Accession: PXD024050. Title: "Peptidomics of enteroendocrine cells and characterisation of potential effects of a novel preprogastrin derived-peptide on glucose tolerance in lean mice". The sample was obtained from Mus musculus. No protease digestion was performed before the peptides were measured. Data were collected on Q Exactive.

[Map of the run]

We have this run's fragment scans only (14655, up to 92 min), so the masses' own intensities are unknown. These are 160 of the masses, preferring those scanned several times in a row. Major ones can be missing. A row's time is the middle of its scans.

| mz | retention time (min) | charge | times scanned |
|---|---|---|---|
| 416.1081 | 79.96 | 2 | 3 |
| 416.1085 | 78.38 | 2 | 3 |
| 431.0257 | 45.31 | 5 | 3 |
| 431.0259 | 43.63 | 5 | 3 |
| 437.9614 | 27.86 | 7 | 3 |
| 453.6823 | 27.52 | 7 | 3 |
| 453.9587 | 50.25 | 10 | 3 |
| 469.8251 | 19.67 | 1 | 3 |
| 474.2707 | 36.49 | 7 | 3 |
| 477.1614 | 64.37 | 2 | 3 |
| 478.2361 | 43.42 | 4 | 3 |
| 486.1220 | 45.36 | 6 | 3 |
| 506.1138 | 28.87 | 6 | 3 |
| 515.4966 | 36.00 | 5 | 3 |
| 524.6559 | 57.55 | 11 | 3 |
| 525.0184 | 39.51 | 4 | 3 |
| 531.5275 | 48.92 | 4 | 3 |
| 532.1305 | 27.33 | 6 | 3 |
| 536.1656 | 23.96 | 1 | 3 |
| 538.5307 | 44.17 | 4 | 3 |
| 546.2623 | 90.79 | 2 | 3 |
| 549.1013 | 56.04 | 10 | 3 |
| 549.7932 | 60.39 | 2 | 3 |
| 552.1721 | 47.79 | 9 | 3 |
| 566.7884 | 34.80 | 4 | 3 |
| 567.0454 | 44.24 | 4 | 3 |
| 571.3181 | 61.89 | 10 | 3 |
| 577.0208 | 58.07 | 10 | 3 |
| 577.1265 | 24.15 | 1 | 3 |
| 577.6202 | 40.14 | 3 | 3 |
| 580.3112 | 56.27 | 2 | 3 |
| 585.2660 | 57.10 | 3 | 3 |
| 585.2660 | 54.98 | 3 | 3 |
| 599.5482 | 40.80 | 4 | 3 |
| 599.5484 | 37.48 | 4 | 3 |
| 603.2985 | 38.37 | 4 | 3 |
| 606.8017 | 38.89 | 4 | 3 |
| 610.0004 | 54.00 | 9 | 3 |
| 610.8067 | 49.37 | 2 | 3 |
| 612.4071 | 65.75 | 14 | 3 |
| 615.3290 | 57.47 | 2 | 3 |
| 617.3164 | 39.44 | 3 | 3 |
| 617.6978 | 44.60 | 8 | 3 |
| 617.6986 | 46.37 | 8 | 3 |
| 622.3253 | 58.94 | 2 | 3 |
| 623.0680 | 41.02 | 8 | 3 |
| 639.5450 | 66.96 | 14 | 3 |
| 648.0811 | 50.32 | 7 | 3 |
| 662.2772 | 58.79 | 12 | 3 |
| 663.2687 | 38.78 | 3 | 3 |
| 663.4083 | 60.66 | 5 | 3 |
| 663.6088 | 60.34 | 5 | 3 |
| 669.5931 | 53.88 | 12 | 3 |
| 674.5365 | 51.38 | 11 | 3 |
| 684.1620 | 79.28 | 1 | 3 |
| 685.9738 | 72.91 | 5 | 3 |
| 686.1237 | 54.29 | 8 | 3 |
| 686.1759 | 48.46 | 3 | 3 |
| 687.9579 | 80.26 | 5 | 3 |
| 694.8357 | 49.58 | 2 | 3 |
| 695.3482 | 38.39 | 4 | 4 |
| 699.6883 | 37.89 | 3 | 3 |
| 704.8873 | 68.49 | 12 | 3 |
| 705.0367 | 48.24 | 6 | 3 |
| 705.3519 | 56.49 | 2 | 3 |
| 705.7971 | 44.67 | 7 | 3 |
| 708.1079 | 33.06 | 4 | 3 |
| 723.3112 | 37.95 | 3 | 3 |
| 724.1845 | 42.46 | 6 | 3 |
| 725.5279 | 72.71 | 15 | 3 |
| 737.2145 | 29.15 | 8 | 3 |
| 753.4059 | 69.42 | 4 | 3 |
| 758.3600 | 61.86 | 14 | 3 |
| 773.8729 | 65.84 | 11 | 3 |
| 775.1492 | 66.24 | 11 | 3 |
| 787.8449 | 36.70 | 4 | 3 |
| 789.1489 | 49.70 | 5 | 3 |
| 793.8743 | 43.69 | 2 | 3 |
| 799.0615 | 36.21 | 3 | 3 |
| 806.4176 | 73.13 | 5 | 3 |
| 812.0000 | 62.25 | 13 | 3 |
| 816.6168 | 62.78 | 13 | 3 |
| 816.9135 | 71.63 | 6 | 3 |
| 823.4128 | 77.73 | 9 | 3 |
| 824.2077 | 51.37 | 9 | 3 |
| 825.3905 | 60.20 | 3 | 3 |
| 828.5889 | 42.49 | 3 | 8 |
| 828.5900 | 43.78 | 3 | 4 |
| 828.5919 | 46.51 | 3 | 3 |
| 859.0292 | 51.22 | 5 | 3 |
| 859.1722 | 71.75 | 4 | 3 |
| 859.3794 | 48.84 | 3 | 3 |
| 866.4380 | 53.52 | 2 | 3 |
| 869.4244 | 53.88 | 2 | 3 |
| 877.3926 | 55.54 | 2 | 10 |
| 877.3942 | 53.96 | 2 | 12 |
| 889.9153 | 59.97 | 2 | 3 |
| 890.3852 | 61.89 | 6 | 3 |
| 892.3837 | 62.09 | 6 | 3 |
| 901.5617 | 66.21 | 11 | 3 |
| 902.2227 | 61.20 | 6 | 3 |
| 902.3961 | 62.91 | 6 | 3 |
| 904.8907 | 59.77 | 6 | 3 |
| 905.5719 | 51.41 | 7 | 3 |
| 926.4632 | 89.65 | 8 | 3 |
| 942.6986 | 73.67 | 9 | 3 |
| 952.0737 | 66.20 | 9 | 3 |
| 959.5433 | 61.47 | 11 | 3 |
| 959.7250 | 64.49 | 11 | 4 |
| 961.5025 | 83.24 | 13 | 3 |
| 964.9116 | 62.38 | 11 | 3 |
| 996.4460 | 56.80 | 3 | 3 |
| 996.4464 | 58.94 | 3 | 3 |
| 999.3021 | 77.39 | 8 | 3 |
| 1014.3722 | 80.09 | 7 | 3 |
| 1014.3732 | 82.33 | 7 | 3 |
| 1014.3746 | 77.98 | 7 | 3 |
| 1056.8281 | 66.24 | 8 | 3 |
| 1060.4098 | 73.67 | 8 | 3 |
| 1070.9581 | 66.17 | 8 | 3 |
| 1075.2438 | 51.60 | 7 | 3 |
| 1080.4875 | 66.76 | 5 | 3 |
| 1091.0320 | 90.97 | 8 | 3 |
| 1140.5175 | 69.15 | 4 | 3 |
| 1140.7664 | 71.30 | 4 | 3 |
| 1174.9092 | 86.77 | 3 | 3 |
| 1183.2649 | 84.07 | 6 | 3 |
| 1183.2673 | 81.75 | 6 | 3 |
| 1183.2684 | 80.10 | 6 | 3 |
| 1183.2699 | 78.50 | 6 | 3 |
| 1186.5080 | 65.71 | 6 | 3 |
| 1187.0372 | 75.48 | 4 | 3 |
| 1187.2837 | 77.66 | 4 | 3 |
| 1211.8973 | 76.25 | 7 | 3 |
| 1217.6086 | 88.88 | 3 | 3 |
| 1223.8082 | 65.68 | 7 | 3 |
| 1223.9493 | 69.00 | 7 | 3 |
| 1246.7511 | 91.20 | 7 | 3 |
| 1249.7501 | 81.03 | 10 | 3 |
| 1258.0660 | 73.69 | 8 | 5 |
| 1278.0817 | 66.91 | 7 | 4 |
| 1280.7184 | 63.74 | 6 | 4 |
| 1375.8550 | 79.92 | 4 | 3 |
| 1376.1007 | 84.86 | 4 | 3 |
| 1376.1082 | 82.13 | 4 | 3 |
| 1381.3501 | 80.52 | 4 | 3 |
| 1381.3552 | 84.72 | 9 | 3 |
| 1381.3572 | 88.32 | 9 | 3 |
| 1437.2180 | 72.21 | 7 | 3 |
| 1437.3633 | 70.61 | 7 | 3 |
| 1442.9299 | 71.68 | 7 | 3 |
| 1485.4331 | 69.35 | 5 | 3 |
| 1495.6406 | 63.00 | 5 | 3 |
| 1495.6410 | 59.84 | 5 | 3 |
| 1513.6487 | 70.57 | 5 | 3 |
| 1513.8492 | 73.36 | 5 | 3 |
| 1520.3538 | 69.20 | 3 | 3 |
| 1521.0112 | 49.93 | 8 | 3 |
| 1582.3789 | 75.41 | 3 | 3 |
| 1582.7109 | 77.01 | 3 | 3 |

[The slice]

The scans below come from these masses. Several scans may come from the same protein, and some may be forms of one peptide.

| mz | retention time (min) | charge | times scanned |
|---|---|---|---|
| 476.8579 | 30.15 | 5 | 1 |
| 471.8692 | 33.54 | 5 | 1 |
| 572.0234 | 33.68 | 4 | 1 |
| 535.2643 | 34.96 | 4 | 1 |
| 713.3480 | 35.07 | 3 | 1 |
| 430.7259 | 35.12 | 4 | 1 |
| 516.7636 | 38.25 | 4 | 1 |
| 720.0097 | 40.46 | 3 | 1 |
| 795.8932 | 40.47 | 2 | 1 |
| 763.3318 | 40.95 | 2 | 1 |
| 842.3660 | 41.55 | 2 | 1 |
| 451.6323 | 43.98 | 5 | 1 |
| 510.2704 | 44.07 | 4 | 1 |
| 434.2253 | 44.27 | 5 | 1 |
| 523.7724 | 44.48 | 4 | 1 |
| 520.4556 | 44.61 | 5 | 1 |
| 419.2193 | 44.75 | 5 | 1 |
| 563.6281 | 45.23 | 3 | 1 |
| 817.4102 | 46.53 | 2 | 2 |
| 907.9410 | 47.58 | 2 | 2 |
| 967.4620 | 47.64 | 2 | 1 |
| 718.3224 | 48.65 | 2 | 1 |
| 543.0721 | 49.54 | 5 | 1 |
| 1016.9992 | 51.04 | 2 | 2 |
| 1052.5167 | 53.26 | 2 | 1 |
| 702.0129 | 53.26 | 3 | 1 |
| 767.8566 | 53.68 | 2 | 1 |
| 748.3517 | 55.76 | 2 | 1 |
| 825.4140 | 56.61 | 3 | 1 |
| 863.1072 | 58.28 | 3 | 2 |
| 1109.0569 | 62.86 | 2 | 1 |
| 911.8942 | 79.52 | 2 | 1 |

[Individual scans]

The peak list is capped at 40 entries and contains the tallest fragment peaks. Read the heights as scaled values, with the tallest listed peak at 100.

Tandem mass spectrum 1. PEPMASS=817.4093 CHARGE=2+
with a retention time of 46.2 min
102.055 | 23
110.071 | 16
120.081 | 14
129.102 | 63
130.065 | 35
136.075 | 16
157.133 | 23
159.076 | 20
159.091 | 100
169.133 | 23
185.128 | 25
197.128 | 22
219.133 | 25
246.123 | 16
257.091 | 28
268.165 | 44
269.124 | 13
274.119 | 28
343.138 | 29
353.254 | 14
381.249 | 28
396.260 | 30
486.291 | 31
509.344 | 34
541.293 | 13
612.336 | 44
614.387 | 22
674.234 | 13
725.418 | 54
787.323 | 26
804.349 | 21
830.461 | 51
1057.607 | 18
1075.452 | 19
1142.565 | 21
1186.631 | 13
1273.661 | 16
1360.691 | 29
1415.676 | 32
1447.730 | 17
Call: WSSSENLSEKPVAIS (secure)
Source protein: Serpin B12 (Serpinb12, Q9D7P9)
Peak annotations:
E immonium 102.06
internal AI-CO 157.13
W immonium 159.09
internal PV-CO 169.13
internal AI 185.13
internal PV 197.13
y2 219.13
a2 246.12
internal PVA 268.17
b2 274.12
b3-H2O 343.14
internal PVAI 381.25
internal KPVA 396.26
y5 486.29
y6 614.39
b6-NH3 674.23
y7-H2O 725.42
b7-NH3 787.32
b7 804.35
y8 830.46
y11 1186.63
y12 1273.66
y13 1360.69
b13 1415.68
y14 1447.73

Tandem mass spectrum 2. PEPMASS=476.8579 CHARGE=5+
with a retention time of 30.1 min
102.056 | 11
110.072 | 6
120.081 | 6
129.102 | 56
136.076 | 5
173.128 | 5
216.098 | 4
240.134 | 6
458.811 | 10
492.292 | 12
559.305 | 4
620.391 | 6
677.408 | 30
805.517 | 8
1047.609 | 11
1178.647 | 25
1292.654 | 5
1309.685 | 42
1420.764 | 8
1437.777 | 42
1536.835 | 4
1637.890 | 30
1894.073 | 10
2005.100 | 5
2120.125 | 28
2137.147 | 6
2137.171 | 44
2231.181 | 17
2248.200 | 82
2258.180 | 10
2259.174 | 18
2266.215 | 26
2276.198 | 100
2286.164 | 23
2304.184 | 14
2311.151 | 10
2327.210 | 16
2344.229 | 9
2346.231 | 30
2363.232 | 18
Call: NENEKKTVKMMNQKGKFRIG (secure)
Source protein: Serpin B12 (Serpinb12, Q9D7P9)
Peak annotations:
E immonium 102.06
F immonium 120.08
a2 216.10
y4 492.29
y5 620.39
y6 677.41
y9 1047.61
y10 1178.65
y11-NH3 1292.65
y11 1309.69
y12-NH3 1420.76
y12 1437.78
y13 1536.84
y14 1637.89
y16 1894.07
y17-H2O 2005.10
y18-NH3 2120.13
y18 2137.17
y19-H2O 2248.20
y19 2266.22

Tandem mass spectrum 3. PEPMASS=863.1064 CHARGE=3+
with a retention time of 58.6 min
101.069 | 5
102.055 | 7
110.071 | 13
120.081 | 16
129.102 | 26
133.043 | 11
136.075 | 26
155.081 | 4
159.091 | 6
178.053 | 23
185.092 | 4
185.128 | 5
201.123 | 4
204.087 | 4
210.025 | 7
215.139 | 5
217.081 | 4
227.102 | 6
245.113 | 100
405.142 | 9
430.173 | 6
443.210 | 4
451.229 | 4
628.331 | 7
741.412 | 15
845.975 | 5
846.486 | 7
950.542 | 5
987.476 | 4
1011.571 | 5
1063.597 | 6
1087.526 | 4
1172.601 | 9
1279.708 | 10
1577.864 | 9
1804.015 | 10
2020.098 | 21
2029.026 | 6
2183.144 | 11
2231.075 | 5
Call: LAEEKGIPAGNIREVLITDYC[Carbamidomethyl]PE (probable)
Source protein: Odorant-binding protein 1a (Obp1a, Q9D3H2)
Peak annotations:
E immonium 102.06
C(cam) immonium 133.04
Y immonium 136.08
b2 185.13
internal IT 215.14
internal TD 217.08
y2-H2O 227.10
y2 245.11
y3 405.14
b4 443.21
b6 628.33
b7 741.41
b16²⁺ 845.98
b15 1577.86
b17 1804.02
b19 2020.10
b20 2183.14

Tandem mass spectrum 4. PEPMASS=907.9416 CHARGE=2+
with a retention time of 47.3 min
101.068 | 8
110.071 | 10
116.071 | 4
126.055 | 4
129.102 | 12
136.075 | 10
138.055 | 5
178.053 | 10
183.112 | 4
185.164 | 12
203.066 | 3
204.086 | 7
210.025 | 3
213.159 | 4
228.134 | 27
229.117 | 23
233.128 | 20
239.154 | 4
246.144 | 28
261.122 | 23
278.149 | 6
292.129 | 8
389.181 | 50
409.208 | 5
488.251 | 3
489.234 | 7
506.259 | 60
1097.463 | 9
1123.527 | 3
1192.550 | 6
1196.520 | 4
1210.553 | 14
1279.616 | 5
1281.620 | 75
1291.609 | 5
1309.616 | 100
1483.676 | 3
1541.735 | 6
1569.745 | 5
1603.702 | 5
Call: IVGGYTC[Carbamidomethyl]RESSVPYQV (probable)
Source protein: Anionic trypsin-2 (Prss2, P07146)
Peak annotations:
Y immonium 136.08
a2 185.16
b2 213.16
y2-H2O 228.13
y2-NH3 229.12
internal PY-CO 233.13
y2 246.14
internal PY 261.12
internal YQ 292.13
internal PYQ 389.18
y3 409.21
y4-H2O 488.25
y4-NH3 489.23
y4 506.26
b10 1123.53
b11-H2O 1192.55
b11 1210.55
a12 1281.62
b12-H2O 1291.61
b12 1309.62
a14 1541.74
b14 1569.75

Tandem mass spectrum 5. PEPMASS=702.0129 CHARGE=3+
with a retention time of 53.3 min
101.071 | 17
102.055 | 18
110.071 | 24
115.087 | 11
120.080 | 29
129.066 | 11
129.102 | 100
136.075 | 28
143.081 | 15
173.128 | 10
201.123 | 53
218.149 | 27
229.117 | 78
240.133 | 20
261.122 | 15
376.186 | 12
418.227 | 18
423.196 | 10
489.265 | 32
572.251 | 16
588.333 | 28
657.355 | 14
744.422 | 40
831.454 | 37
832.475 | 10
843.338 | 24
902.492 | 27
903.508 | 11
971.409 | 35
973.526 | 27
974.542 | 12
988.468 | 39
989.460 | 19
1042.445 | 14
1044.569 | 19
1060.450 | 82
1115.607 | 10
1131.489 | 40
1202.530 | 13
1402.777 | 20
Call: VEVDEMGTQAAAASGVVAAEKA (secure)
Source protein: Serpin B12 (Serpinb12, Q9D7P9)
Peak annotations:
Q immonium 101.07
E immonium 102.06
internal AA-CO 115.09
internal AA 143.08
a2 201.12
y2 218.15
b2 229.12
y4 418.23
y5 489.27
b5 572.25
y6 588.33
y8 744.42
y9 831.45
y10 902.49
b9-H2O 971.41
y11 973.53
b10-H2O 1042.45
y12 1044.57
b10 1060.45
y13 1115.61
b11 1131.49
b12 1202.53

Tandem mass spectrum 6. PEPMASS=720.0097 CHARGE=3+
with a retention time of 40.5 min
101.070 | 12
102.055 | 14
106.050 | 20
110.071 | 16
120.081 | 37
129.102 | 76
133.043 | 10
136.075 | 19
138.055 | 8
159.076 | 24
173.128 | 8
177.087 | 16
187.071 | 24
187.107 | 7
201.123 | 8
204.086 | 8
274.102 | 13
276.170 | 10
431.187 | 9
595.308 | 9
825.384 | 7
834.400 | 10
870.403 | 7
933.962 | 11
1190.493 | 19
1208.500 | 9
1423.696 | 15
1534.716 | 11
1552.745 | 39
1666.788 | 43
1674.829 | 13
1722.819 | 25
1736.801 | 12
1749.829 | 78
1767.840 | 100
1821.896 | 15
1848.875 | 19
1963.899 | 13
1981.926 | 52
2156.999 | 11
Call: FKAKWEREFNSENTVDAS (probable)
Source protein: Serpin B12 (Serpinb12, Q9D7P9)
Peak annotations:
E immonium 102.06
y1 106.05
F immonium 120.08
y2-H2O 159.08
internal TV-CO 173.13
y2 177.09
internal DA 187.07
internal TV 201.12
y3-H2O 274.10
b2 276.17
b13-NH3²⁺ 825.38
b15²⁺ 933.96
b11 1423.70
b12-H2O 1534.72
b12 1552.75
b13 1666.79
b14-H2O 1749.83
b14 1767.84
b15-H2O 1848.88
b16-H2O 1963.90
b16 1981.93

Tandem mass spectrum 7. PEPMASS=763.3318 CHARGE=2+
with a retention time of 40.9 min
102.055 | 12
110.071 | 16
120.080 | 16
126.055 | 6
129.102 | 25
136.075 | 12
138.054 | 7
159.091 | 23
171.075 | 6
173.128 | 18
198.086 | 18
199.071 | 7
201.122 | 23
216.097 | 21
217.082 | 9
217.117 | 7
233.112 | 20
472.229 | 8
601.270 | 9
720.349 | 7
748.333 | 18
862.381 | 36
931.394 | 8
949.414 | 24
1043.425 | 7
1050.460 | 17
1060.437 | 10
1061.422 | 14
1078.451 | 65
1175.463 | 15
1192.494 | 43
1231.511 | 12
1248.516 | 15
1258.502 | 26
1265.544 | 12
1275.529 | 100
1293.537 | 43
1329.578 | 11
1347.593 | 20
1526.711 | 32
Call: WEREFNSENTVD (secure)
Source protein: Serpin B12 (Serpinb12, Q9D7P9)
Peak annotations:
E immonium 102.06
F immonium 120.08
W immonium 159.09
internal TV-CO 173.13
internal NT-H2O 198.09
internal SE-H2O 199.07
internal TV 201.12
internal NT 216.10
internal SE 217.08
y2 233.11
b3 472.23
b4 601.27
b5 748.33
b6 862.38
b7-H2O 931.39
b7 949.41
a8 1050.46
b8-H2O 1060.44
b8-NH3 1061.42
b8 1078.45
b9-NH3 1175.46
b9 1192.49
a10 1265.54
b10-H2O 1275.53
b10 1293.54

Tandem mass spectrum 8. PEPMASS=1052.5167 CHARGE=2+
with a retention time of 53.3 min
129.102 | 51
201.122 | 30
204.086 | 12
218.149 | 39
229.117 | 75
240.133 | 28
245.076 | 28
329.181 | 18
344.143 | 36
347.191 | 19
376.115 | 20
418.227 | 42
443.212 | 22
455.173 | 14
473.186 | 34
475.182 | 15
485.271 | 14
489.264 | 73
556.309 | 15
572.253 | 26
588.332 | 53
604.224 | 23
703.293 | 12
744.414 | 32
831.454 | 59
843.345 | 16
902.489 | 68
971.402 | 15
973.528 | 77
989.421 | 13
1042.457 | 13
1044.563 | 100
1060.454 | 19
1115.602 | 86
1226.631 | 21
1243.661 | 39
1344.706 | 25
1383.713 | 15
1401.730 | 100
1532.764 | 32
The same neutral mass as scan 5, in a different charge state and at about the same time. Shared peaks include that scan's y5, y6, y8, y9, y10, y11, y12 and y13.
Call: VEVDEMGTQAAAASGVVAAEKA (secure)
Source protein: Serpin B12 (Serpinb12, Q9D7P9)
Peak annotations:
a2 201.12
y2 218.15
b2 229.12
internal DE 245.08
y3-H2O 329.18
internal EVD 344.14
y3 347.19
internal DEM 376.12
y4 418.23
b4 443.21
internal EVDE 473.19
internal VDEM 475.18
y5 489.26
b5 572.25
y6 588.33
b6 703.29
y8 744.41
y9 831.45
b8-H2O 843.35
y10 902.49
b9-H2O 971.40
y11 973.53
b9 989.42
y12 1044.56
b10 1060.45
y13 1115.60
y14-NH3 1226.63
y14 1243.66
y15 1344.71
y16-H2O 1383.71
y16 1401.73
y17 1532.76

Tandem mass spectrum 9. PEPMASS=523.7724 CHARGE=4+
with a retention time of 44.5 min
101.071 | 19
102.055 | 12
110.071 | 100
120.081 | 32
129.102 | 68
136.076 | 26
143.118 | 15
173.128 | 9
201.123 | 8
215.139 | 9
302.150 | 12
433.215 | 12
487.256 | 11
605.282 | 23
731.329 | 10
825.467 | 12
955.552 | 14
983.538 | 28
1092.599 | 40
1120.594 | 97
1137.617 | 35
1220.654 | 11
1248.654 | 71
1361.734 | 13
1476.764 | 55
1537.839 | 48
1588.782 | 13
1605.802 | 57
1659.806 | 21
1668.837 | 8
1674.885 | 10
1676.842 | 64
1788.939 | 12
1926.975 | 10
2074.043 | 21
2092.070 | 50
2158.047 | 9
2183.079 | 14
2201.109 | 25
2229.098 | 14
Call: VRLGARGDSAHQIDEALHF (secure)
Source protein: Serpin B12 (Serpinb12, Q9D7P9)
Peak annotations:
Q immonium 101.07
E immonium 102.06
H immonium 110.07
b2-NH3²⁺ 120.08
y6 731.33
b8 825.47
b10 983.54
a11 1092.60
b11 1120.59
a12 1220.65
b12 1248.65
b13 1361.73
b14 1476.76
b15-NH3 1588.78
b15 1605.80
b16-NH3 1659.81
b16 1676.84
b18 1926.98
precursor 2092.07

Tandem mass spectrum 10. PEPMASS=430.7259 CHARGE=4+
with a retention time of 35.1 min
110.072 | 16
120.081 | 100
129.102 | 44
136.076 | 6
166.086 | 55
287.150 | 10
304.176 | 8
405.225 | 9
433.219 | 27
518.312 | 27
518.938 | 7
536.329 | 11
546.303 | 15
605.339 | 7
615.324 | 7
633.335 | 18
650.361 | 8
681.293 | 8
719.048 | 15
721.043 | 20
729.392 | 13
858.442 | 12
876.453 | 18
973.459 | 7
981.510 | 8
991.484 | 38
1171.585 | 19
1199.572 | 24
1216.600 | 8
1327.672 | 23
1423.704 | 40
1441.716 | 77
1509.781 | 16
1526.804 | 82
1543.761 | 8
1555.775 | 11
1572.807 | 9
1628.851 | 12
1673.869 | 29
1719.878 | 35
Call: FREISKDDAHKNIF (secure)
Source protein: Serpin B12 (Serpinb12, Q9D7P9)
Peak annotations:
H immonium 110.07
F immonium 120.08
y1 166.09
b2-NH3 287.15
b2 304.18
a3 405.23
b3 433.22
a4 518.31
b13³⁺ 518.94
b4 546.30
a5 605.34
b5-H2O 615.32
b5 633.34
b7-H2O 858.44
b7 876.45
b8 991.48
a10 1171.59
b10 1199.57
b11 1327.67
b12-H2O 1423.70
b12 1441.72
y13-NH3 1555.78
y13 1572.81
precursor 1719.88

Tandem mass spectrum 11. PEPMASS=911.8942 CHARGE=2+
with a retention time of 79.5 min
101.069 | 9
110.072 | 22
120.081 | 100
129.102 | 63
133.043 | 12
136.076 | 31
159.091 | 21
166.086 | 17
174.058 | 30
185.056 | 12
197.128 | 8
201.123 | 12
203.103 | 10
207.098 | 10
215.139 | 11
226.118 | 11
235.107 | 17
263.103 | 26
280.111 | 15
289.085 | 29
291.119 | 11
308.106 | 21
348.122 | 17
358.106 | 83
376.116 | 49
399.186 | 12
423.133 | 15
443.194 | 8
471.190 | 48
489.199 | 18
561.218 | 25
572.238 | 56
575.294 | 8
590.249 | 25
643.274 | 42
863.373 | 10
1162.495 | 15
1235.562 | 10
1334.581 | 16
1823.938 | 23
Call: [Acetyl]-MDSLTAANNKFC[Carbamidomethyl]FDF (secure)
Source protein: Serpin B12 (Serpinb12, Q9D7P9)
Peak annotations:
F immonium 120.08
C(cam) immonium 133.04
y1 166.09
b1 174.06
internal LT-H2O 197.13
internal SL 201.12
internal LT 215.14
y2-H2O 263.10
internal FC[Carbamidomethyl]-CO 280.11
b2 289.09
internal FC[Carbamidomethyl] 308.11
a3 348.12
b3-H2O 358.11
b3 376.12
internal C[Carbamidomethyl]FD 423.13
b4-H2O 471.19
b4 489.20
b5-H2O 572.24
b5 590.25
b6-H2O 643.27
y6 863.37
y9 1162.50
b11 1235.56
y11 1334.58

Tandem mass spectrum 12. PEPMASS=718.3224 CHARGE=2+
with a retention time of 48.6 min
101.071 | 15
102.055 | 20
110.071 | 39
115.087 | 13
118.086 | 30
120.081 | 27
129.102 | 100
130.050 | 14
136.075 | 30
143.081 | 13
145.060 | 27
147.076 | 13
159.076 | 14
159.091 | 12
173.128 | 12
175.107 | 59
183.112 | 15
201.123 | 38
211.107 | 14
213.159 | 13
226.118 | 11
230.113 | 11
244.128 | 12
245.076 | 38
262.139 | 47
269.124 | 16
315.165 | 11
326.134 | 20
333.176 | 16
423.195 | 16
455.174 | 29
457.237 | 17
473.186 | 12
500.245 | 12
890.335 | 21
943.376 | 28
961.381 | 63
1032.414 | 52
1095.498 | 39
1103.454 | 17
Call: EVDEMGTQAAAASGV (secure)
Source protein: Serpin B12 (Serpinb12, Q9D7P9)
Peak annotations:
Q immonium 101.07
a1 102.06
internal AA-CO 115.09
y1 118.09
internal AA 143.08
internal SG 145.06
internal GT 159.08
y2 175.11
a2 201.12
b2-H2O 211.11
internal TQ 230.11
y3-H2O 244.13
internal DE 245.08
y3 262.14
y4-H2O 315.17
b3-H2O 326.13
y4 333.18
b4-H2O 455.17
y6-H2O 457.24
b4 473.19
b9-H2O 943.38
b9 961.38
b10 1032.41
b11 1103.45

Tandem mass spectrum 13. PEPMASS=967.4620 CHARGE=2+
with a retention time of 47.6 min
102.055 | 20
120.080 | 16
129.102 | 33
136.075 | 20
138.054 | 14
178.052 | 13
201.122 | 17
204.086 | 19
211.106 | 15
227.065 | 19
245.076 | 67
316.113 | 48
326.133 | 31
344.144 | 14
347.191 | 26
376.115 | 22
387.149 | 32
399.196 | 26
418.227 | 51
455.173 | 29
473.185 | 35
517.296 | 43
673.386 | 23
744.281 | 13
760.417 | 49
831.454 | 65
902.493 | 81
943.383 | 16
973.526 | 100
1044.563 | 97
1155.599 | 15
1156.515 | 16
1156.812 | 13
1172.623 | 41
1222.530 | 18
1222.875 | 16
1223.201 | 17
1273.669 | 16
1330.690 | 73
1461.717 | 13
Compared with scan 12, the neutral mass is about 498.28 Da heavier. The peaks in common include scan 12's b4. Moved by the same mass: that scan's y2 to 673.39 (y7 here), y3 to 760.42 (y8 here), y4 to 831.45 (y9 here).
Call: EVDEMGTQAAAASGVVAAEK (secure)
Source protein: Serpin B12 (Serpinb12, Q9D7P9)
Peak annotations:
a1 102.06
y1-H2O 129.10
a2 201.12
b2-H2O 211.11
internal DE-H2O 227.07
internal DE 245.08
b3-H2O 326.13
b3 344.14
y3 347.19
internal DEM 376.12
y4 418.23
b4-H2O 455.17
b4 473.19
y5 517.30
y7 673.39
b7-H2O 744.28
y8 760.42
y9 831.45
y10 902.49
b9-H2O 943.38
y11 973.53
y12 1044.56
y13-NH3 1155.60
y13 1172.62
y14 1273.67
y15 1330.69

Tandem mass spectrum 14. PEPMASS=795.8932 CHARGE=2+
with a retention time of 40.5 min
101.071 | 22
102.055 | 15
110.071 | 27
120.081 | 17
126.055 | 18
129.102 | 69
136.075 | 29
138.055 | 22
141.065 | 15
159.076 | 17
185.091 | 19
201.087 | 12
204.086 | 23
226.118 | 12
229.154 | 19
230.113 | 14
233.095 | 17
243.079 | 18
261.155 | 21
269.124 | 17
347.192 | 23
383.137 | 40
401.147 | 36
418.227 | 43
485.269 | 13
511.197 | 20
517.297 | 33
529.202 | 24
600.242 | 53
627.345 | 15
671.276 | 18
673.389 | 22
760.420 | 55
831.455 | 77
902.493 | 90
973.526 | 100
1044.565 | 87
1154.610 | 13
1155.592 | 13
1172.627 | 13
Against scan 13, this peptide measures about 343.14 Da lighter. The peaks in common include scan 13's y5, y7, y8, y9, y10, y11, y12 and y13.
Call: EMGTQAAAASGVVAAEK (secure)
Source protein: Serpin B12 (Serpinb12, Q9D7P9)
Peak annotations:
Q immonium 101.07
a1 102.06
y1-H2O 129.10
internal GT-H2O 141.07
internal GT 159.08
internal AE 201.09
internal TQ 230.11
a2 233.10
b2-H2O 243.08
y3 347.19
b4-H2O 401.15
y4 418.23
y5 517.30
b5-H2O 529.20
b6-H2O 600.24
b7-H2O 671.28
y7 673.39
y8 760.42
y9 831.46
y10 902.49
y11 973.53
y12 1044.57
y13-H2O 1154.61
y13-NH3 1155.59
y13 1172.63

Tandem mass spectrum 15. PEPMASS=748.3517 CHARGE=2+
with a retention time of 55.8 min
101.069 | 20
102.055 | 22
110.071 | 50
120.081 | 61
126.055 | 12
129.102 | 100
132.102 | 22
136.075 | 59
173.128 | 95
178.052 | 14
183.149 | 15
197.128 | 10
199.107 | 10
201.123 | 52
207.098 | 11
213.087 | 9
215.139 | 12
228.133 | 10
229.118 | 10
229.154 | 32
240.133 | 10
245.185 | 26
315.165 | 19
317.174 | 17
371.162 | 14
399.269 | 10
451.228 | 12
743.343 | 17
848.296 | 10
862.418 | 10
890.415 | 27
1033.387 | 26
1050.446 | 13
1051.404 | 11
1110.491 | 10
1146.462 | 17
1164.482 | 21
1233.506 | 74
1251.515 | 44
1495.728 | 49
Call: SLNAGYHFC[Carbamidomethyl]GGSLI (secure)
Source protein: Anionic trypsin-2 (Prss2, P07146)
Peak annotations:
H immonium 110.07
F immonium 120.08
y1 132.10
Y immonium 136.08
a2 173.13
b2 201.12
internal LN 228.13
y2 245.19
b3 315.17
b7 743.34
a8 862.42
b8 890.42
b9 1050.45
y10 1110.49
b11-H2O 1146.46
b11 1164.48
b12-H2O 1233.51
b12 1251.52

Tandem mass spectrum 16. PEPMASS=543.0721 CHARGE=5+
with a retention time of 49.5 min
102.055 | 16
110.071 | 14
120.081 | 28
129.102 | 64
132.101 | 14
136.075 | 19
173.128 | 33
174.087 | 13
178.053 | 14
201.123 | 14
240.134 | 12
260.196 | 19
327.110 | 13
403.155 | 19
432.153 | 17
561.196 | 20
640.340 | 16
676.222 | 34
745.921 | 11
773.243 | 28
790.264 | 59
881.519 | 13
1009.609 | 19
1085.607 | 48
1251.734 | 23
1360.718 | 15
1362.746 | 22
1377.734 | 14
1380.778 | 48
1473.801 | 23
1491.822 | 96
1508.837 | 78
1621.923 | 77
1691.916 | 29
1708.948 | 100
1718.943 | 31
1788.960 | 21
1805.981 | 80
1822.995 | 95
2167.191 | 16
Call: PSC[Carbamidomethyl]SEDNVNSLQELEKKINHEKL (secure)
Source protein: Serpin B12 (Serpinb12, Q9D7P9)
Peak annotations:
E immonium 102.06
H immonium 110.07
y1 132.10
internal SL-CO 173.13
internal SL 201.12
y2 260.20
b3-H2O 327.11
b4 432.15
b5 561.20
y5 640.34
b6 676.22
y12-H2O²⁺ 745.92
b7-NH3 773.24
b7 790.26
y7 881.52
y8 1009.61
y10 1251.73
y11 1380.78
y12-NH3 1491.82
y12 1508.84
y13 1621.92
y14-NH3 1691.92
y14 1708.95
y15-NH3 1805.98
y15 1823.00

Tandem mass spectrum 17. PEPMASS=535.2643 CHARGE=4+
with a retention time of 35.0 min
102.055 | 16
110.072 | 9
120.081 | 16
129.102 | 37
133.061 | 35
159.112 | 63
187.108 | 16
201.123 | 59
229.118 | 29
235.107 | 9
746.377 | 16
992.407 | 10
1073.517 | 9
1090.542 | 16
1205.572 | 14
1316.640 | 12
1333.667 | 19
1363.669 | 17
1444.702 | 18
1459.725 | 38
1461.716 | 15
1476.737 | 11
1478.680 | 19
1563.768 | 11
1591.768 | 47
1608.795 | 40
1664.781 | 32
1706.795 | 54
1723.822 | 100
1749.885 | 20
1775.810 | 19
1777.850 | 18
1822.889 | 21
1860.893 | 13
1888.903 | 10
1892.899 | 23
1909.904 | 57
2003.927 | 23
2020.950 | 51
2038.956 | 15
Call: VESVDFQKDSEKSRQEIN (secure)
Source protein: Serpin B12 (Serpinb12, Q9D7P9)
Peak annotations:
E immonium 102.06
F immonium 120.08
y1 133.06
internal SV-CO 159.11
internal SV 187.11
a2 201.12
b2 229.12
y6 746.38
y9-NH3 1073.52
y9 1090.54
y10 1205.57
y11-NH3 1316.64
y11 1333.67
y12-NH3 1444.70
y12 1461.72
y13-NH3 1591.77
y13 1608.80
y14-NH3 1706.80
y14 1723.82
y15 1822.89
b16 1892.90
y16 1909.90
y17-H2O 2020.95
y17 2038.96

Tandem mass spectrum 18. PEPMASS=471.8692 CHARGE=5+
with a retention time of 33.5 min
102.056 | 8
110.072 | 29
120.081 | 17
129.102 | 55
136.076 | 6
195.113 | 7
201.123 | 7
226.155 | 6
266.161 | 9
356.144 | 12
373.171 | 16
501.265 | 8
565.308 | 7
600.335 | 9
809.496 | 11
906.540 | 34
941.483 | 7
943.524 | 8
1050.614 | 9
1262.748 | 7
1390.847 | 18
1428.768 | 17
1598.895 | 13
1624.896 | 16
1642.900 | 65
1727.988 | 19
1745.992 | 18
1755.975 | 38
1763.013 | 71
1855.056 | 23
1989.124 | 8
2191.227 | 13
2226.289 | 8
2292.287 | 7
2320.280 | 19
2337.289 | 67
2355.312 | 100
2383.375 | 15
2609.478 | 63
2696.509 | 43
Call: HKTPEPVPRRTEITIVKPQE (probable)
Source protein: Septin-9 (Septin9, Q80UG5)
Peak annotations:
E immonium 102.06
H immonium 110.07
b2 266.16
y3-NH3 356.14
y3 373.17
y4 501.27
y5 600.34
b12 1428.77
b14-H2O 1624.90
b14 1642.90
a15 1727.99
y15-NH3 1745.99
b15 1755.98
y15 1763.01
b16 1855.06
y17 1989.12
b19-NH3 2191.23
precursor 2355.31

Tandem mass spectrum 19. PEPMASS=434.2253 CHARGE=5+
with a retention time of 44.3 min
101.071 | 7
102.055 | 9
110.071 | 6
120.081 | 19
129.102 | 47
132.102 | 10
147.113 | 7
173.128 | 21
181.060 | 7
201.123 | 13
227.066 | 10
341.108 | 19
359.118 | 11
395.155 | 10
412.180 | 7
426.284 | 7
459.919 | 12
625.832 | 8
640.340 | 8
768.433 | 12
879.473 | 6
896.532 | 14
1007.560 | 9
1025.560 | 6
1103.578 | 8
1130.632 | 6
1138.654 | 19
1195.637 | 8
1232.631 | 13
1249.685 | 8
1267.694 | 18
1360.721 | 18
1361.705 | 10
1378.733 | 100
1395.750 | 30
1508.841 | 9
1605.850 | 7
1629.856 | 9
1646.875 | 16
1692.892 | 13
Call: EDNVNSLQELEKKINHEK (secure)
Source protein: Serpin B12 (Serpinb12, Q9D7P9)
Peak annotations:
Q immonium 101.07
a1 102.06
H immonium 110.07
y1-H2O 129.10
y1 147.11
internal SL-CO 173.13
internal SL 201.12
b2-H2O 227.07
b3-H2O 341.11
b3 359.12
y10-NH3²⁺ 625.83
y5 640.34
y6 768.43
y7 896.53
y8-H2O 1007.56
y8 1025.56
y9 1138.65
y10-H2O 1249.69
y10 1267.69
y11-NH3 1378.73
y11 1395.75
y12 1508.84
y14-NH3 1692.89

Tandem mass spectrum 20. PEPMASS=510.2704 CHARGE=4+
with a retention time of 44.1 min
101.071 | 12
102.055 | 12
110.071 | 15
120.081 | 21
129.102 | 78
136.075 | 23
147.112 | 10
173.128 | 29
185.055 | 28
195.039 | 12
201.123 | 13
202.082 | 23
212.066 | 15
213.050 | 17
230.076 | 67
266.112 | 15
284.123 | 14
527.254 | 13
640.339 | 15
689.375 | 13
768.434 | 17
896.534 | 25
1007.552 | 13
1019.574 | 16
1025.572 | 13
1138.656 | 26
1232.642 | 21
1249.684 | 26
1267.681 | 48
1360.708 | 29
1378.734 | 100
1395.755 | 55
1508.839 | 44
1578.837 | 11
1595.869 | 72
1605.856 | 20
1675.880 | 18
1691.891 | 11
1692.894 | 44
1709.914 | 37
Compared with scan 19, this peptide measures about 129.04 Da lighter. Shared peaks include that scan's y1, y5, y6, y7, y8, y9, y11 and y12. Shifted by that mass: scan 19's b3 to 230.08 (b2 here).
Call: DNVNSLQELEKKINHEK (secure)
Source protein: Serpin B12 (Serpinb12, Q9D7P9)
Peak annotations:
Q immonium 101.07
E immonium 102.06
H immonium 110.07
y1-H2O 129.10
y1 147.11
internal SL-CO 173.13
internal SL 201.12
a2 202.08
b2-H2O 212.07
b2-NH3 213.05
b2 230.08
y4 527.25
y5 640.34
y11-H2O²⁺ 689.38
y6 768.43
y7 896.53
y8-H2O 1007.55
y8 1025.57
y9 1138.66
y10-H2O 1249.68
y11-NH3 1378.73
y11 1395.76
y12 1508.84
y13-NH3 1578.84
y13 1595.87
y14-H2O 1691.89
y14-NH3 1692.89
y14 1709.91

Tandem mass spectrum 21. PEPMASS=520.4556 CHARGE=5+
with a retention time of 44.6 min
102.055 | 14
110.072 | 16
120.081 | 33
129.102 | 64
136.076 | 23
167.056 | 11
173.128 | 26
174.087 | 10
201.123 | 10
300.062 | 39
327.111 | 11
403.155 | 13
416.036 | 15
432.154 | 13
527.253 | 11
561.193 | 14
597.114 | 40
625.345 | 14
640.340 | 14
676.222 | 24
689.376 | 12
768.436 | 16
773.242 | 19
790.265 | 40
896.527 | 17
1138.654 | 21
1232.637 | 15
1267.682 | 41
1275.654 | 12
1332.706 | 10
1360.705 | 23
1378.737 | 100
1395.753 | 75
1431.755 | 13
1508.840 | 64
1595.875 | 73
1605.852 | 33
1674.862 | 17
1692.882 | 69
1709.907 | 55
Compared with scan 16, the neutral mass is about 113.08 Da lighter. Recurring here: scan 16's b4, b5, b6 and b7. Shifted by that mass: that scan's y5 to 527.25 (y4 here), y7 to 768.44 (y6 here), y8 to 896.53 (y7 here), y10 to 1138.65 (y9 here), y12 to 1395.75 (y11 here).
Call: PSC[Carbamidomethyl]SEDNVNSLQELEKKINHEK (secure)
Source protein: Serpin B12 (Serpinb12, Q9D7P9)
Peak annotations:
E immonium 102.06
H immonium 110.07
y1-H2O 129.10
internal SL-CO 173.13
internal SL 201.12
b3-H2O 327.11
b4 432.15
y4 527.25
b5 561.19
y10-H2O²⁺ 625.35
y5 640.34
b6 676.22
y11-H2O²⁺ 689.38
y6 768.44
b7-NH3 773.24
b7 790.27
y7 896.53
y9 1138.65
y11-NH3 1378.74
y11 1395.75
y12 1508.84
y13 1595.88
y14-NH3 1692.88
y14 1709.91

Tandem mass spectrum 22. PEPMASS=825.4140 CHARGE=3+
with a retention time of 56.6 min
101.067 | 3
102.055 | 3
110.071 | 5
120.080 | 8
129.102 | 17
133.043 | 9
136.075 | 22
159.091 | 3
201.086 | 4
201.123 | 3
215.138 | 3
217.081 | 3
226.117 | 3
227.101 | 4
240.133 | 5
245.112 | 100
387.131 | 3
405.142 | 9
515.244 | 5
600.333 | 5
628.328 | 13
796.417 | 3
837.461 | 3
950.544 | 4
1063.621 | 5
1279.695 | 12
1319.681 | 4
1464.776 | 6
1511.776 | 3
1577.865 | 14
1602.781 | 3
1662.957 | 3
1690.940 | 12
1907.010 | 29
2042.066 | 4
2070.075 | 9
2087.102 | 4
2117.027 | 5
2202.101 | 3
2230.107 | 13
Compared with scan 3, this peptide measures about 113.08 Da lighter. The peaks in common include scan 3's y2 and y3. Shifted by that mass: that scan's b6 to 515.24 (b5 here), b7 to 628.33 (b6 here), b15 to 1464.78 (b14 here), b17 to 1690.94 (b16 here), b19 to 1907.01 (b18 here).
Call: AEEKGIPAGNIREVLITDYC[Carbamidomethyl]PE (probable)
Source protein: Odorant-binding protein 1a (Obp1a, Q9D3H2)
Peak annotations:
E immonium 102.06
C(cam) immonium 133.04
Y immonium 136.08
b2 201.09
internal IT 215.14
internal TD 217.08
internal PAG 226.12
y2-H2O 227.10
y2 245.11
y3-H2O 387.13
y3 405.14
b5 515.24
a6 600.33
b6 628.33
b8 796.42
b16-NH3²⁺ 837.46
b14 1464.78
b15 1577.87
a16 1662.96
b16 1690.94
b18 1907.01
b19 2070.08
a20 2202.10
b20 2230.11

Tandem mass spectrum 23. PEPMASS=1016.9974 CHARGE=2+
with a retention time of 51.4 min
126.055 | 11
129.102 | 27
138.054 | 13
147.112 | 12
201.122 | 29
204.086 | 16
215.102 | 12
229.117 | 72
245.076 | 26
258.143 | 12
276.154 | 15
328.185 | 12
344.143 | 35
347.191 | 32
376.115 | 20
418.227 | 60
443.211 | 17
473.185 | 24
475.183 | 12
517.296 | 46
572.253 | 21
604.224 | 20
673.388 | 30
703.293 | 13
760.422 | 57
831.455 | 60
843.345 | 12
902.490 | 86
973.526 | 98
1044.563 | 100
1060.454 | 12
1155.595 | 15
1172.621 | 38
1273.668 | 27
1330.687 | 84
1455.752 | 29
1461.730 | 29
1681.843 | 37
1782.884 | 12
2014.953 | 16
Against scan 5, this peptide measures about 71.04 Da lighter. Shared peaks include that scan's b2, b5 and b10. Moved by the same mass: scan 5's y2 to 147.11 (y1 here), y4 to 347.19 (y3 here), y5 to 418.23 (y4 here), y6 to 517.30 (y5 here), y8 to 673.39 (y7 here).
Call: VEVDEMGTQAAAASGVVAAEK (secure)
Source protein: Serpin B12 (Serpinb12, Q9D7P9)
Peak annotations:
y1-H2O 129.10
y1 147.11
a2 201.12
internal VD 215.10
b2 229.12
internal DE 245.08
y2-H2O 258.14
y2 276.15
b3 328.19
internal EVD 344.14
y3 347.19
internal DEM 376.12
y4 418.23
b4 443.21
internal EVDE 473.19
internal VDEM 475.18
y5 517.30
b5 572.25
y7 673.39
b6 703.29
y8 760.42
y9 831.46
b8-H2O 843.35
y10 902.49
y11 973.53
y12 1044.56
b10 1060.45
y13-NH3 1155.60
y13 1172.62
y14 1273.67
y15 1330.69
y16 1461.73

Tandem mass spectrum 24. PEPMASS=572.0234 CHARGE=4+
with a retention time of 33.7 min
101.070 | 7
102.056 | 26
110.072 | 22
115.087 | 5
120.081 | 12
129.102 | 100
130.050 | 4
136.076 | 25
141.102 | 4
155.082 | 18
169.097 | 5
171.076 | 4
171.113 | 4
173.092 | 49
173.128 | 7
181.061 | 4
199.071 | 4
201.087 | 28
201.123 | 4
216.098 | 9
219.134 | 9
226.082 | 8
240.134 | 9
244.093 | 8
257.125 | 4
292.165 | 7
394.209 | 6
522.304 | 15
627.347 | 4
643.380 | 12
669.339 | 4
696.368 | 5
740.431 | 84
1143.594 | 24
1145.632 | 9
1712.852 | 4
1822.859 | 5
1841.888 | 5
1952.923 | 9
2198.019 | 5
Call: AENEEDEHSVNYKPPAQKSI (probable)
Source protein: Rho GDP-dissociation inhibitor 1 (Arhgdia, Q99PT1)
Peak annotations:
Q immonium 101.07
E immonium 102.06
H immonium 110.07
Y immonium 136.08
internal PA-CO 141.10
internal PA 169.10
a2 173.09
b2 201.09
y2-H2O 201.12
internal EN-CO 216.10
y2 219.13
internal EN-H2O 226.08
internal EN 244.09
internal YK 292.17
internal PPAQ 394.21
internal PPAQK 522.30
y6 643.38
y7 740.43
y10 1145.63
y15 1712.85
y16 1841.89
y17-H2O 1952.92

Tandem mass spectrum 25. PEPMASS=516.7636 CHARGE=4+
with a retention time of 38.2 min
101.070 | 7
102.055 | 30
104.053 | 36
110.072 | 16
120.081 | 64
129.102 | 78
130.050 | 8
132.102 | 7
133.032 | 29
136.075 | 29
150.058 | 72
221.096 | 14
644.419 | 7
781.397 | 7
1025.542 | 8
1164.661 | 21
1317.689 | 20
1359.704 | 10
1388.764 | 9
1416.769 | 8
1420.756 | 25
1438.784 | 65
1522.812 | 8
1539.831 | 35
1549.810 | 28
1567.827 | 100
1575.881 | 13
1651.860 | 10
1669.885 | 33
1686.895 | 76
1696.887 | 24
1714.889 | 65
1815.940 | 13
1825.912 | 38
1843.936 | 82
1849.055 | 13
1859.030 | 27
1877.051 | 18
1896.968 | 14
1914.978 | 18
Call: QIRQGNTKQRIDEFEAM (probable)
Source protein: Ezrin (Ezr, P26040) (or a close relative)
Peak annotations:
a1 101.07
E immonium 102.06
M immonium 104.05
F immonium 120.08
y1 150.06
y2 221.10
b7-NH3 781.40
b12 1438.78
a13 1539.83
b13-H2O 1549.81
b13 1567.83
a14 1686.90
b14-H2O 1696.89
b14 1714.89
a15 1815.94
b15-H2O 1825.91
b15 1843.94
b16-H2O 1896.97
b16 1914.98

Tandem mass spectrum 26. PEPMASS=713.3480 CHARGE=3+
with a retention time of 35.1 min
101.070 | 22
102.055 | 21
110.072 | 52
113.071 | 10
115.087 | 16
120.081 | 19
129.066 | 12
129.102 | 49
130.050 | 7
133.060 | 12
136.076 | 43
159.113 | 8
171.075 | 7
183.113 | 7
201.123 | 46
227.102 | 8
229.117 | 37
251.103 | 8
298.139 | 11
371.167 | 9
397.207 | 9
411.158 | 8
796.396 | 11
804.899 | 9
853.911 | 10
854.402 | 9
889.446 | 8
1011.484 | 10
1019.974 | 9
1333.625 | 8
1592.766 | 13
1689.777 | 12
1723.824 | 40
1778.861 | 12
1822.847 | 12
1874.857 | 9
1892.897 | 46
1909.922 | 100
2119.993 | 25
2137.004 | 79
The same neutral mass as scan 17, in a different charge state and at about the same time. The peaks in common include scan 17's b2, b16, y1, y14 and y16.
Call: VESVDFQKDSEKSRQEIN (probable)
Source protein: Serpin B12 (Serpinb12, Q9D7P9)
Peak annotations:
Q immonium 101.07
E immonium 102.06
F immonium 120.08
y1 133.06
a2 201.12
b2 229.12
b3-H2O 298.14
b4-H2O 397.21
y13²⁺ 804.90
y17²⁺ 1019.97
y14 1723.82
b16 1892.90
y16 1909.92

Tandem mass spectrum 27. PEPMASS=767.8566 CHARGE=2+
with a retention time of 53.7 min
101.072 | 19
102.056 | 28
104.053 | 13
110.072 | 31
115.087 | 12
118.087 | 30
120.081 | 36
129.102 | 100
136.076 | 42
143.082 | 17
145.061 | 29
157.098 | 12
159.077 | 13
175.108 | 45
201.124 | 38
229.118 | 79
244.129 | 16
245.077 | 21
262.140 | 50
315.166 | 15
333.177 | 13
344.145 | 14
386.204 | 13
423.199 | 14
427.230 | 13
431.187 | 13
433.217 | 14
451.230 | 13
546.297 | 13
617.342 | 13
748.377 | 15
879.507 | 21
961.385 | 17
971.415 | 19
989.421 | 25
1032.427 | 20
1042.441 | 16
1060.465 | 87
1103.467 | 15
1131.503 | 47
Against scan 12, this peptide measures about 99.07 Da heavier. Recurring here: scan 12's y1, y2, y3 and y4. Shifted by that mass: scan 12's b9 to 1060.47 (b10 here), b10 to 1131.50 (b11 here).
Call: VEVDEMGTQAAAASGV (secure)
Source protein: Serpin B12 (Serpinb12, Q9D7P9)
Peak annotations:
Q immonium 101.07
E immonium 102.06
M immonium 104.05
internal AA-CO 115.09
y1 118.09
internal AA 143.08
internal SG 145.06
y2-H2O 157.10
internal GT 159.08
y2 175.11
a2 201.12
b2 229.12
y3-H2O 244.13
internal DE 245.08
y3 262.14
y4-H2O 315.17
y4 333.18
internal EVD 344.15
y5-H2O 386.20
y7 546.30
b9-H2O 971.42
b9 989.42
b10-H2O 1042.44
b10 1060.47
b11 1131.50

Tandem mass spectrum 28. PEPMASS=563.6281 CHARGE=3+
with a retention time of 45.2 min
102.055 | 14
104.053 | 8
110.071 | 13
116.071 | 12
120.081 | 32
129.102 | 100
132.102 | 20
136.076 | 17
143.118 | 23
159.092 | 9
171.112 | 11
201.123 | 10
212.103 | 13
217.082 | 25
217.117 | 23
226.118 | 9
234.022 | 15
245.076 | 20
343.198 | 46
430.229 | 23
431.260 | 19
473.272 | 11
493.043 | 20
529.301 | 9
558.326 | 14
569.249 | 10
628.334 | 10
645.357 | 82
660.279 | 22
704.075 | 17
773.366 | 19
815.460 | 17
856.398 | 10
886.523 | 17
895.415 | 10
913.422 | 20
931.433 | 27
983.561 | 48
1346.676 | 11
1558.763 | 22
Call: DETKADLTGISKSPNL (secure)
Source protein: Serpin B12 (Serpinb12, Q9D7P9)
Peak annotations:
E immonium 102.06
y1 132.10
internal GI-CO 143.12
internal GI 171.11
internal IS 201.12
internal PN 212.10
a2 217.08
b2 245.08
y3 343.20
y4 430.23
y5 558.33
y6-NH3 628.33
y6 645.36
b6 660.28
b7 773.37
y8 815.46
b8-H2O 856.40
b9-H2O 913.42
b9 931.43
b13 1346.68

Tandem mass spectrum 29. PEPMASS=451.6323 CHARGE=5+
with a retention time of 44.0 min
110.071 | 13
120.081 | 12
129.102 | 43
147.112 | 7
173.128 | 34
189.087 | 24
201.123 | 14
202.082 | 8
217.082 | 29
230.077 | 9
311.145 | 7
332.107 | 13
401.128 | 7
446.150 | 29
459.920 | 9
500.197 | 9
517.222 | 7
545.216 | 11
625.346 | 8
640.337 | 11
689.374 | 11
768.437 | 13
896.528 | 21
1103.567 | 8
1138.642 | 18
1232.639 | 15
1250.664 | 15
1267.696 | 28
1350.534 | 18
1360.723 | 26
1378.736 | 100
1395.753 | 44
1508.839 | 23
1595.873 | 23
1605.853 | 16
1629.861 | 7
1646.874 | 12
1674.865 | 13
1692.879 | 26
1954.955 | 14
Compared with scan 19, the neutral mass is about 87.03 Da heavier. The peaks in common include scan 19's y1, y5, y6, y7, y10, y11 and y12. Moved by the same mass: scan 19's b3 to 446.15 (b4 here).
Call: SEDNVNSLQELEKKINHEK (secure)
Source protein: Serpin B12 (Serpinb12, Q9D7P9)
Peak annotations:
H immonium 110.07
y1-H2O 129.10
y1 147.11
internal SL-CO 173.13
a2 189.09
internal SL 201.12
internal NS 202.08
b2 217.08
internal DN 230.08
b3 332.11
b4 446.15
a5 517.22
b5 545.22
y10-H2O²⁺ 625.35
y5 640.34
y11-H2O²⁺ 689.37
y6 768.44
y7 896.53
y10-NH3 1250.66
y10 1267.70
y11-NH3 1378.74
y11 1395.75
y12 1508.84
y13 1595.87
y14-NH3 1692.88

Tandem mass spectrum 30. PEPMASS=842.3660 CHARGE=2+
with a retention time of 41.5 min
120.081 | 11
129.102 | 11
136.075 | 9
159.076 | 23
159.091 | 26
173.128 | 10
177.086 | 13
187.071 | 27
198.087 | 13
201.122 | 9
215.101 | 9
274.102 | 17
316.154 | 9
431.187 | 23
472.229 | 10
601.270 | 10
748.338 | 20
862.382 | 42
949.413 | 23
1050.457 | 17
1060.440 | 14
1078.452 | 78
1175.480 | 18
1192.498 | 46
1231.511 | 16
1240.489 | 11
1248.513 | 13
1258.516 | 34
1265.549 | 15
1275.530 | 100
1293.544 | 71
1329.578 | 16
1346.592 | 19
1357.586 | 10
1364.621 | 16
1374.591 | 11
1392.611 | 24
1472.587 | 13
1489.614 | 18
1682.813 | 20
Against scan 7, this peptide measures about 158.07 Da heavier. Recurring here: scan 7's b3, b4, b5, b6, b7, b8, b9 and b10.
Call: WEREFNSENTVDAS (probable)
Source protein: Serpin B12 (Serpinb12, Q9D7P9)
Peak annotations:
F immonium 120.08
y2-H2O 159.08
W immonium 159.09
internal TV-CO 173.13
y2 177.09
internal DA 187.07
internal TV 201.12
internal VD 215.10
y3-H2O 274.10
b3 472.23
b4 601.27
b5 748.34
b6 862.38
b7 949.41
a8 1050.46
b8-H2O 1060.44
b8 1078.45
b9-NH3 1175.48
b9 1192.50
a10 1265.55
b10-H2O 1275.53
b10 1293.54
a11 1364.62
b11-H2O 1374.59
b11 1392.61

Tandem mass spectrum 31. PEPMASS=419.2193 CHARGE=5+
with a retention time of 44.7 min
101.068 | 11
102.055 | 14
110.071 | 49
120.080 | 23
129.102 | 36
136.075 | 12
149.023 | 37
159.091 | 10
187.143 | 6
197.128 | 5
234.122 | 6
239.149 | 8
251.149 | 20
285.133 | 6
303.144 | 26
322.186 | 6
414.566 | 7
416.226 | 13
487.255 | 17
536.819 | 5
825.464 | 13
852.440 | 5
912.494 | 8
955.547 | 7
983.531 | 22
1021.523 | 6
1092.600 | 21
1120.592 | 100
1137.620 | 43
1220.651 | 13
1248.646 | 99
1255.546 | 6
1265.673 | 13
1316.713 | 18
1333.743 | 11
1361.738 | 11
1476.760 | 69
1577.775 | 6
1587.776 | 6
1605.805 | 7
The same neutral mass as scan 9, in a different charge state and at about the same time. The peaks in common include that scan's b8, b10, b11, b12, b13, b14 and b15.
Call: VRLGARGDSAHQIDEALHF (secure)
Source protein: Serpin B12 (Serpinb12, Q9D7P9)
Peak annotations:
E immonium 102.06
H immonium 110.07
b2-NH3²⁺ 120.08
b2-NH3 239.15
internal LH 251.15
y2-H2O 285.13
y2 303.14
internal ALH 322.19
y3 416.23
b8 825.46
b9 912.49
b10 983.53
a11 1092.60
b11 1120.59
a12 1220.65
b12 1248.65
a13 1333.74
b13 1361.74
b14 1476.76
b15-H2O 1587.78
b15 1605.81

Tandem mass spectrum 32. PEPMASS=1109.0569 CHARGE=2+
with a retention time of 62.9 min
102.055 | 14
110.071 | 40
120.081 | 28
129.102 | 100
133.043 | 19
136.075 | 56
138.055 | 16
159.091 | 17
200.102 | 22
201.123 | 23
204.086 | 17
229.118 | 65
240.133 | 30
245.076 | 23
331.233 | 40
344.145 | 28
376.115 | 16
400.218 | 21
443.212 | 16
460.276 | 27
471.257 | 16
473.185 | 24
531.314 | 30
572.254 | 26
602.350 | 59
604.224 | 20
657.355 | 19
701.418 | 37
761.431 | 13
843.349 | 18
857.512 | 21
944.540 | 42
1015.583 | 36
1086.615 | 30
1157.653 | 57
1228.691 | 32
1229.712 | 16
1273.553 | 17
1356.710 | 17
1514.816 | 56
Against scan 8, this peptide measures about 113.08 Da heavier. Recurring here: scan 8's b2, b4 and b5. Shifted by that mass: that scan's y2 to 331.23 (y3 here), y3 to 460.28 (y4 here), y4 to 531.31 (y5 here), y5 to 602.35 (y6 here), y6 to 701.42 (y7 here).
Call: VEVDEMGTQAAAASGVVAAEKAL (secure)
Source protein: Serpin B12 (Serpinb12, Q9D7P9)
Peak annotations:
E immonium 102.06
internal QA 200.10
a2 201.12
b2 229.12
internal DE 245.08
y3 331.23
internal EVD 344.15
internal DEM 376.12
internal AAEK 400.22
b4 443.21
y4 460.28
internal EVDE 473.19
y5 531.31
b5 572.25
y6 602.35
y7 701.42
b8-H2O 843.35
y9 857.51
y10 944.54
y11 1015.58
y12 1086.62
y13 1157.65
y14 1228.69
y17 1514.82

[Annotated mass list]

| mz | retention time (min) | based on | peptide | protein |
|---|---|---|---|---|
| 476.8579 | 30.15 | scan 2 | NENEKKTVKMMNQKGKFRIG | Serpinb12 |
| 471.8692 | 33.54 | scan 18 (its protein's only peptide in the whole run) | HKTPEPVPRRTEITIVKPQE | Septin9 (rests on one peptide) |
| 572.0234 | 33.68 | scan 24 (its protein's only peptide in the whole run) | AENEEDEHSVNYKPPAQKSI | Arhgdia (rests on one peptide) |
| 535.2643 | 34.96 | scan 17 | VESVDFQKDSEKSRQEIN | Serpinb12 |
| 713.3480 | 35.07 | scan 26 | VESVDFQKDSEKSRQEIN | Serpinb12 |
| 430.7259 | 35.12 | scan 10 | FREISKDDAHKNIF | Serpinb12 |
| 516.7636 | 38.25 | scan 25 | QIRQGNTKQRIDEFEAM | Ezr (or a close relative) |
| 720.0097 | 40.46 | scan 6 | FKAKWEREFNSENTVDAS | Serpinb12 |
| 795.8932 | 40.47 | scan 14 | EMGTQAAAASGVVAAEK | Serpinb12 |
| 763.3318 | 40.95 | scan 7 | WEREFNSENTVD | Serpinb12 |
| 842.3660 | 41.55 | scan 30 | WEREFNSENTVDAS | Serpinb12 |
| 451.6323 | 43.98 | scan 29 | SEDNVNSLQELEKKINHEK | Serpinb12 |
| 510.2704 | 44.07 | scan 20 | DNVNSLQELEKKINHEK | Serpinb12 |
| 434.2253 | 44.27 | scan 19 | EDNVNSLQELEKKINHEK | Serpinb12 |
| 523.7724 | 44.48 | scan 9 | VRLGARGDSAHQIDEALHF | Serpinb12 |
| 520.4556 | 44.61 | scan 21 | PSC[Carbamidomethyl]SEDNVNSLQELEKKINHEK | Serpinb12 |
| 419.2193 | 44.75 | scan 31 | VRLGARGDSAHQIDEALHF | Serpinb12 |
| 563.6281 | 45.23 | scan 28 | DETKADLTGISKSPNL | Serpinb12 |
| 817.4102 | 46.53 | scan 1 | WSSSENLSEKPVAIS | Serpinb12 |
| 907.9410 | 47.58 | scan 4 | IVGGYTC[Carbamidomethyl]RESSVPYQV | Prss2 |
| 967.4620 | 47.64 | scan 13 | EVDEMGTQAAAASGVVAAEK | Serpinb12 |
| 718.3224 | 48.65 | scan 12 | EVDEMGTQAAAASGV | Serpinb12 |
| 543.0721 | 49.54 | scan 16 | PSC[Carbamidomethyl]SEDNVNSLQELEKKINHEKL | Serpinb12 |
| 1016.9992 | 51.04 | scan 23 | VEVDEMGTQAAAASGVVAAEK | Serpinb12 |
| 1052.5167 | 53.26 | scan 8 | VEVDEMGTQAAAASGVVAAEKA | Serpinb12 |
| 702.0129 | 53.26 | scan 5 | VEVDEMGTQAAAASGVVAAEKA | Serpinb12 |
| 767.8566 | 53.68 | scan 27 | VEVDEMGTQAAAASGV | Serpinb12 |
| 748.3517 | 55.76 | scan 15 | SLNAGYHFC[Carbamidomethyl]GGSLI | Prss2 |
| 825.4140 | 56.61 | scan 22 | AEEKGIPAGNIREVLITDYC[Carbamidomethyl]PE | Obp1a |
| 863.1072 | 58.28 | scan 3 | LAEEKGIPAGNIREVLITDYC[Carbamidomethyl]PE | Obp1a |
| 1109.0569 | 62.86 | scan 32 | VEVDEMGTQAAAASGVVAAEKAL | Serpinb12 |
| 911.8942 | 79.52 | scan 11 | [Acetyl]-MDSLTAANNKFC[Carbamidomethyl]FDF | Serpinb12 |

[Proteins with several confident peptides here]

- Scans 1, 2, 5, 6, 7, 8, 9, 10, 11, 12, 13, 14, 16, 17, 19, 20, 21, 23, 26, 27, 28, 29, 30, 31 and 32: 22 peptides of Serpin B12 (Serpinb12, Q9D7P9). These scans cover residues 1-29, 42-60, 160-177, 211-228, 232-251, 277-299, 302-316, 342-357 and 368-390 of its 423 residues.
- Scans 3 and 22: 2 peptides of Odorant-binding protein 1a (Obp1a, Q9D3H2). These scans cover residues 141-163 of its 163 residues.
- Scans 4 and 15: 2 peptides of Anionic trypsin-2 (Prss2, P07146). These scans cover residues 24-53 of its 246 residues.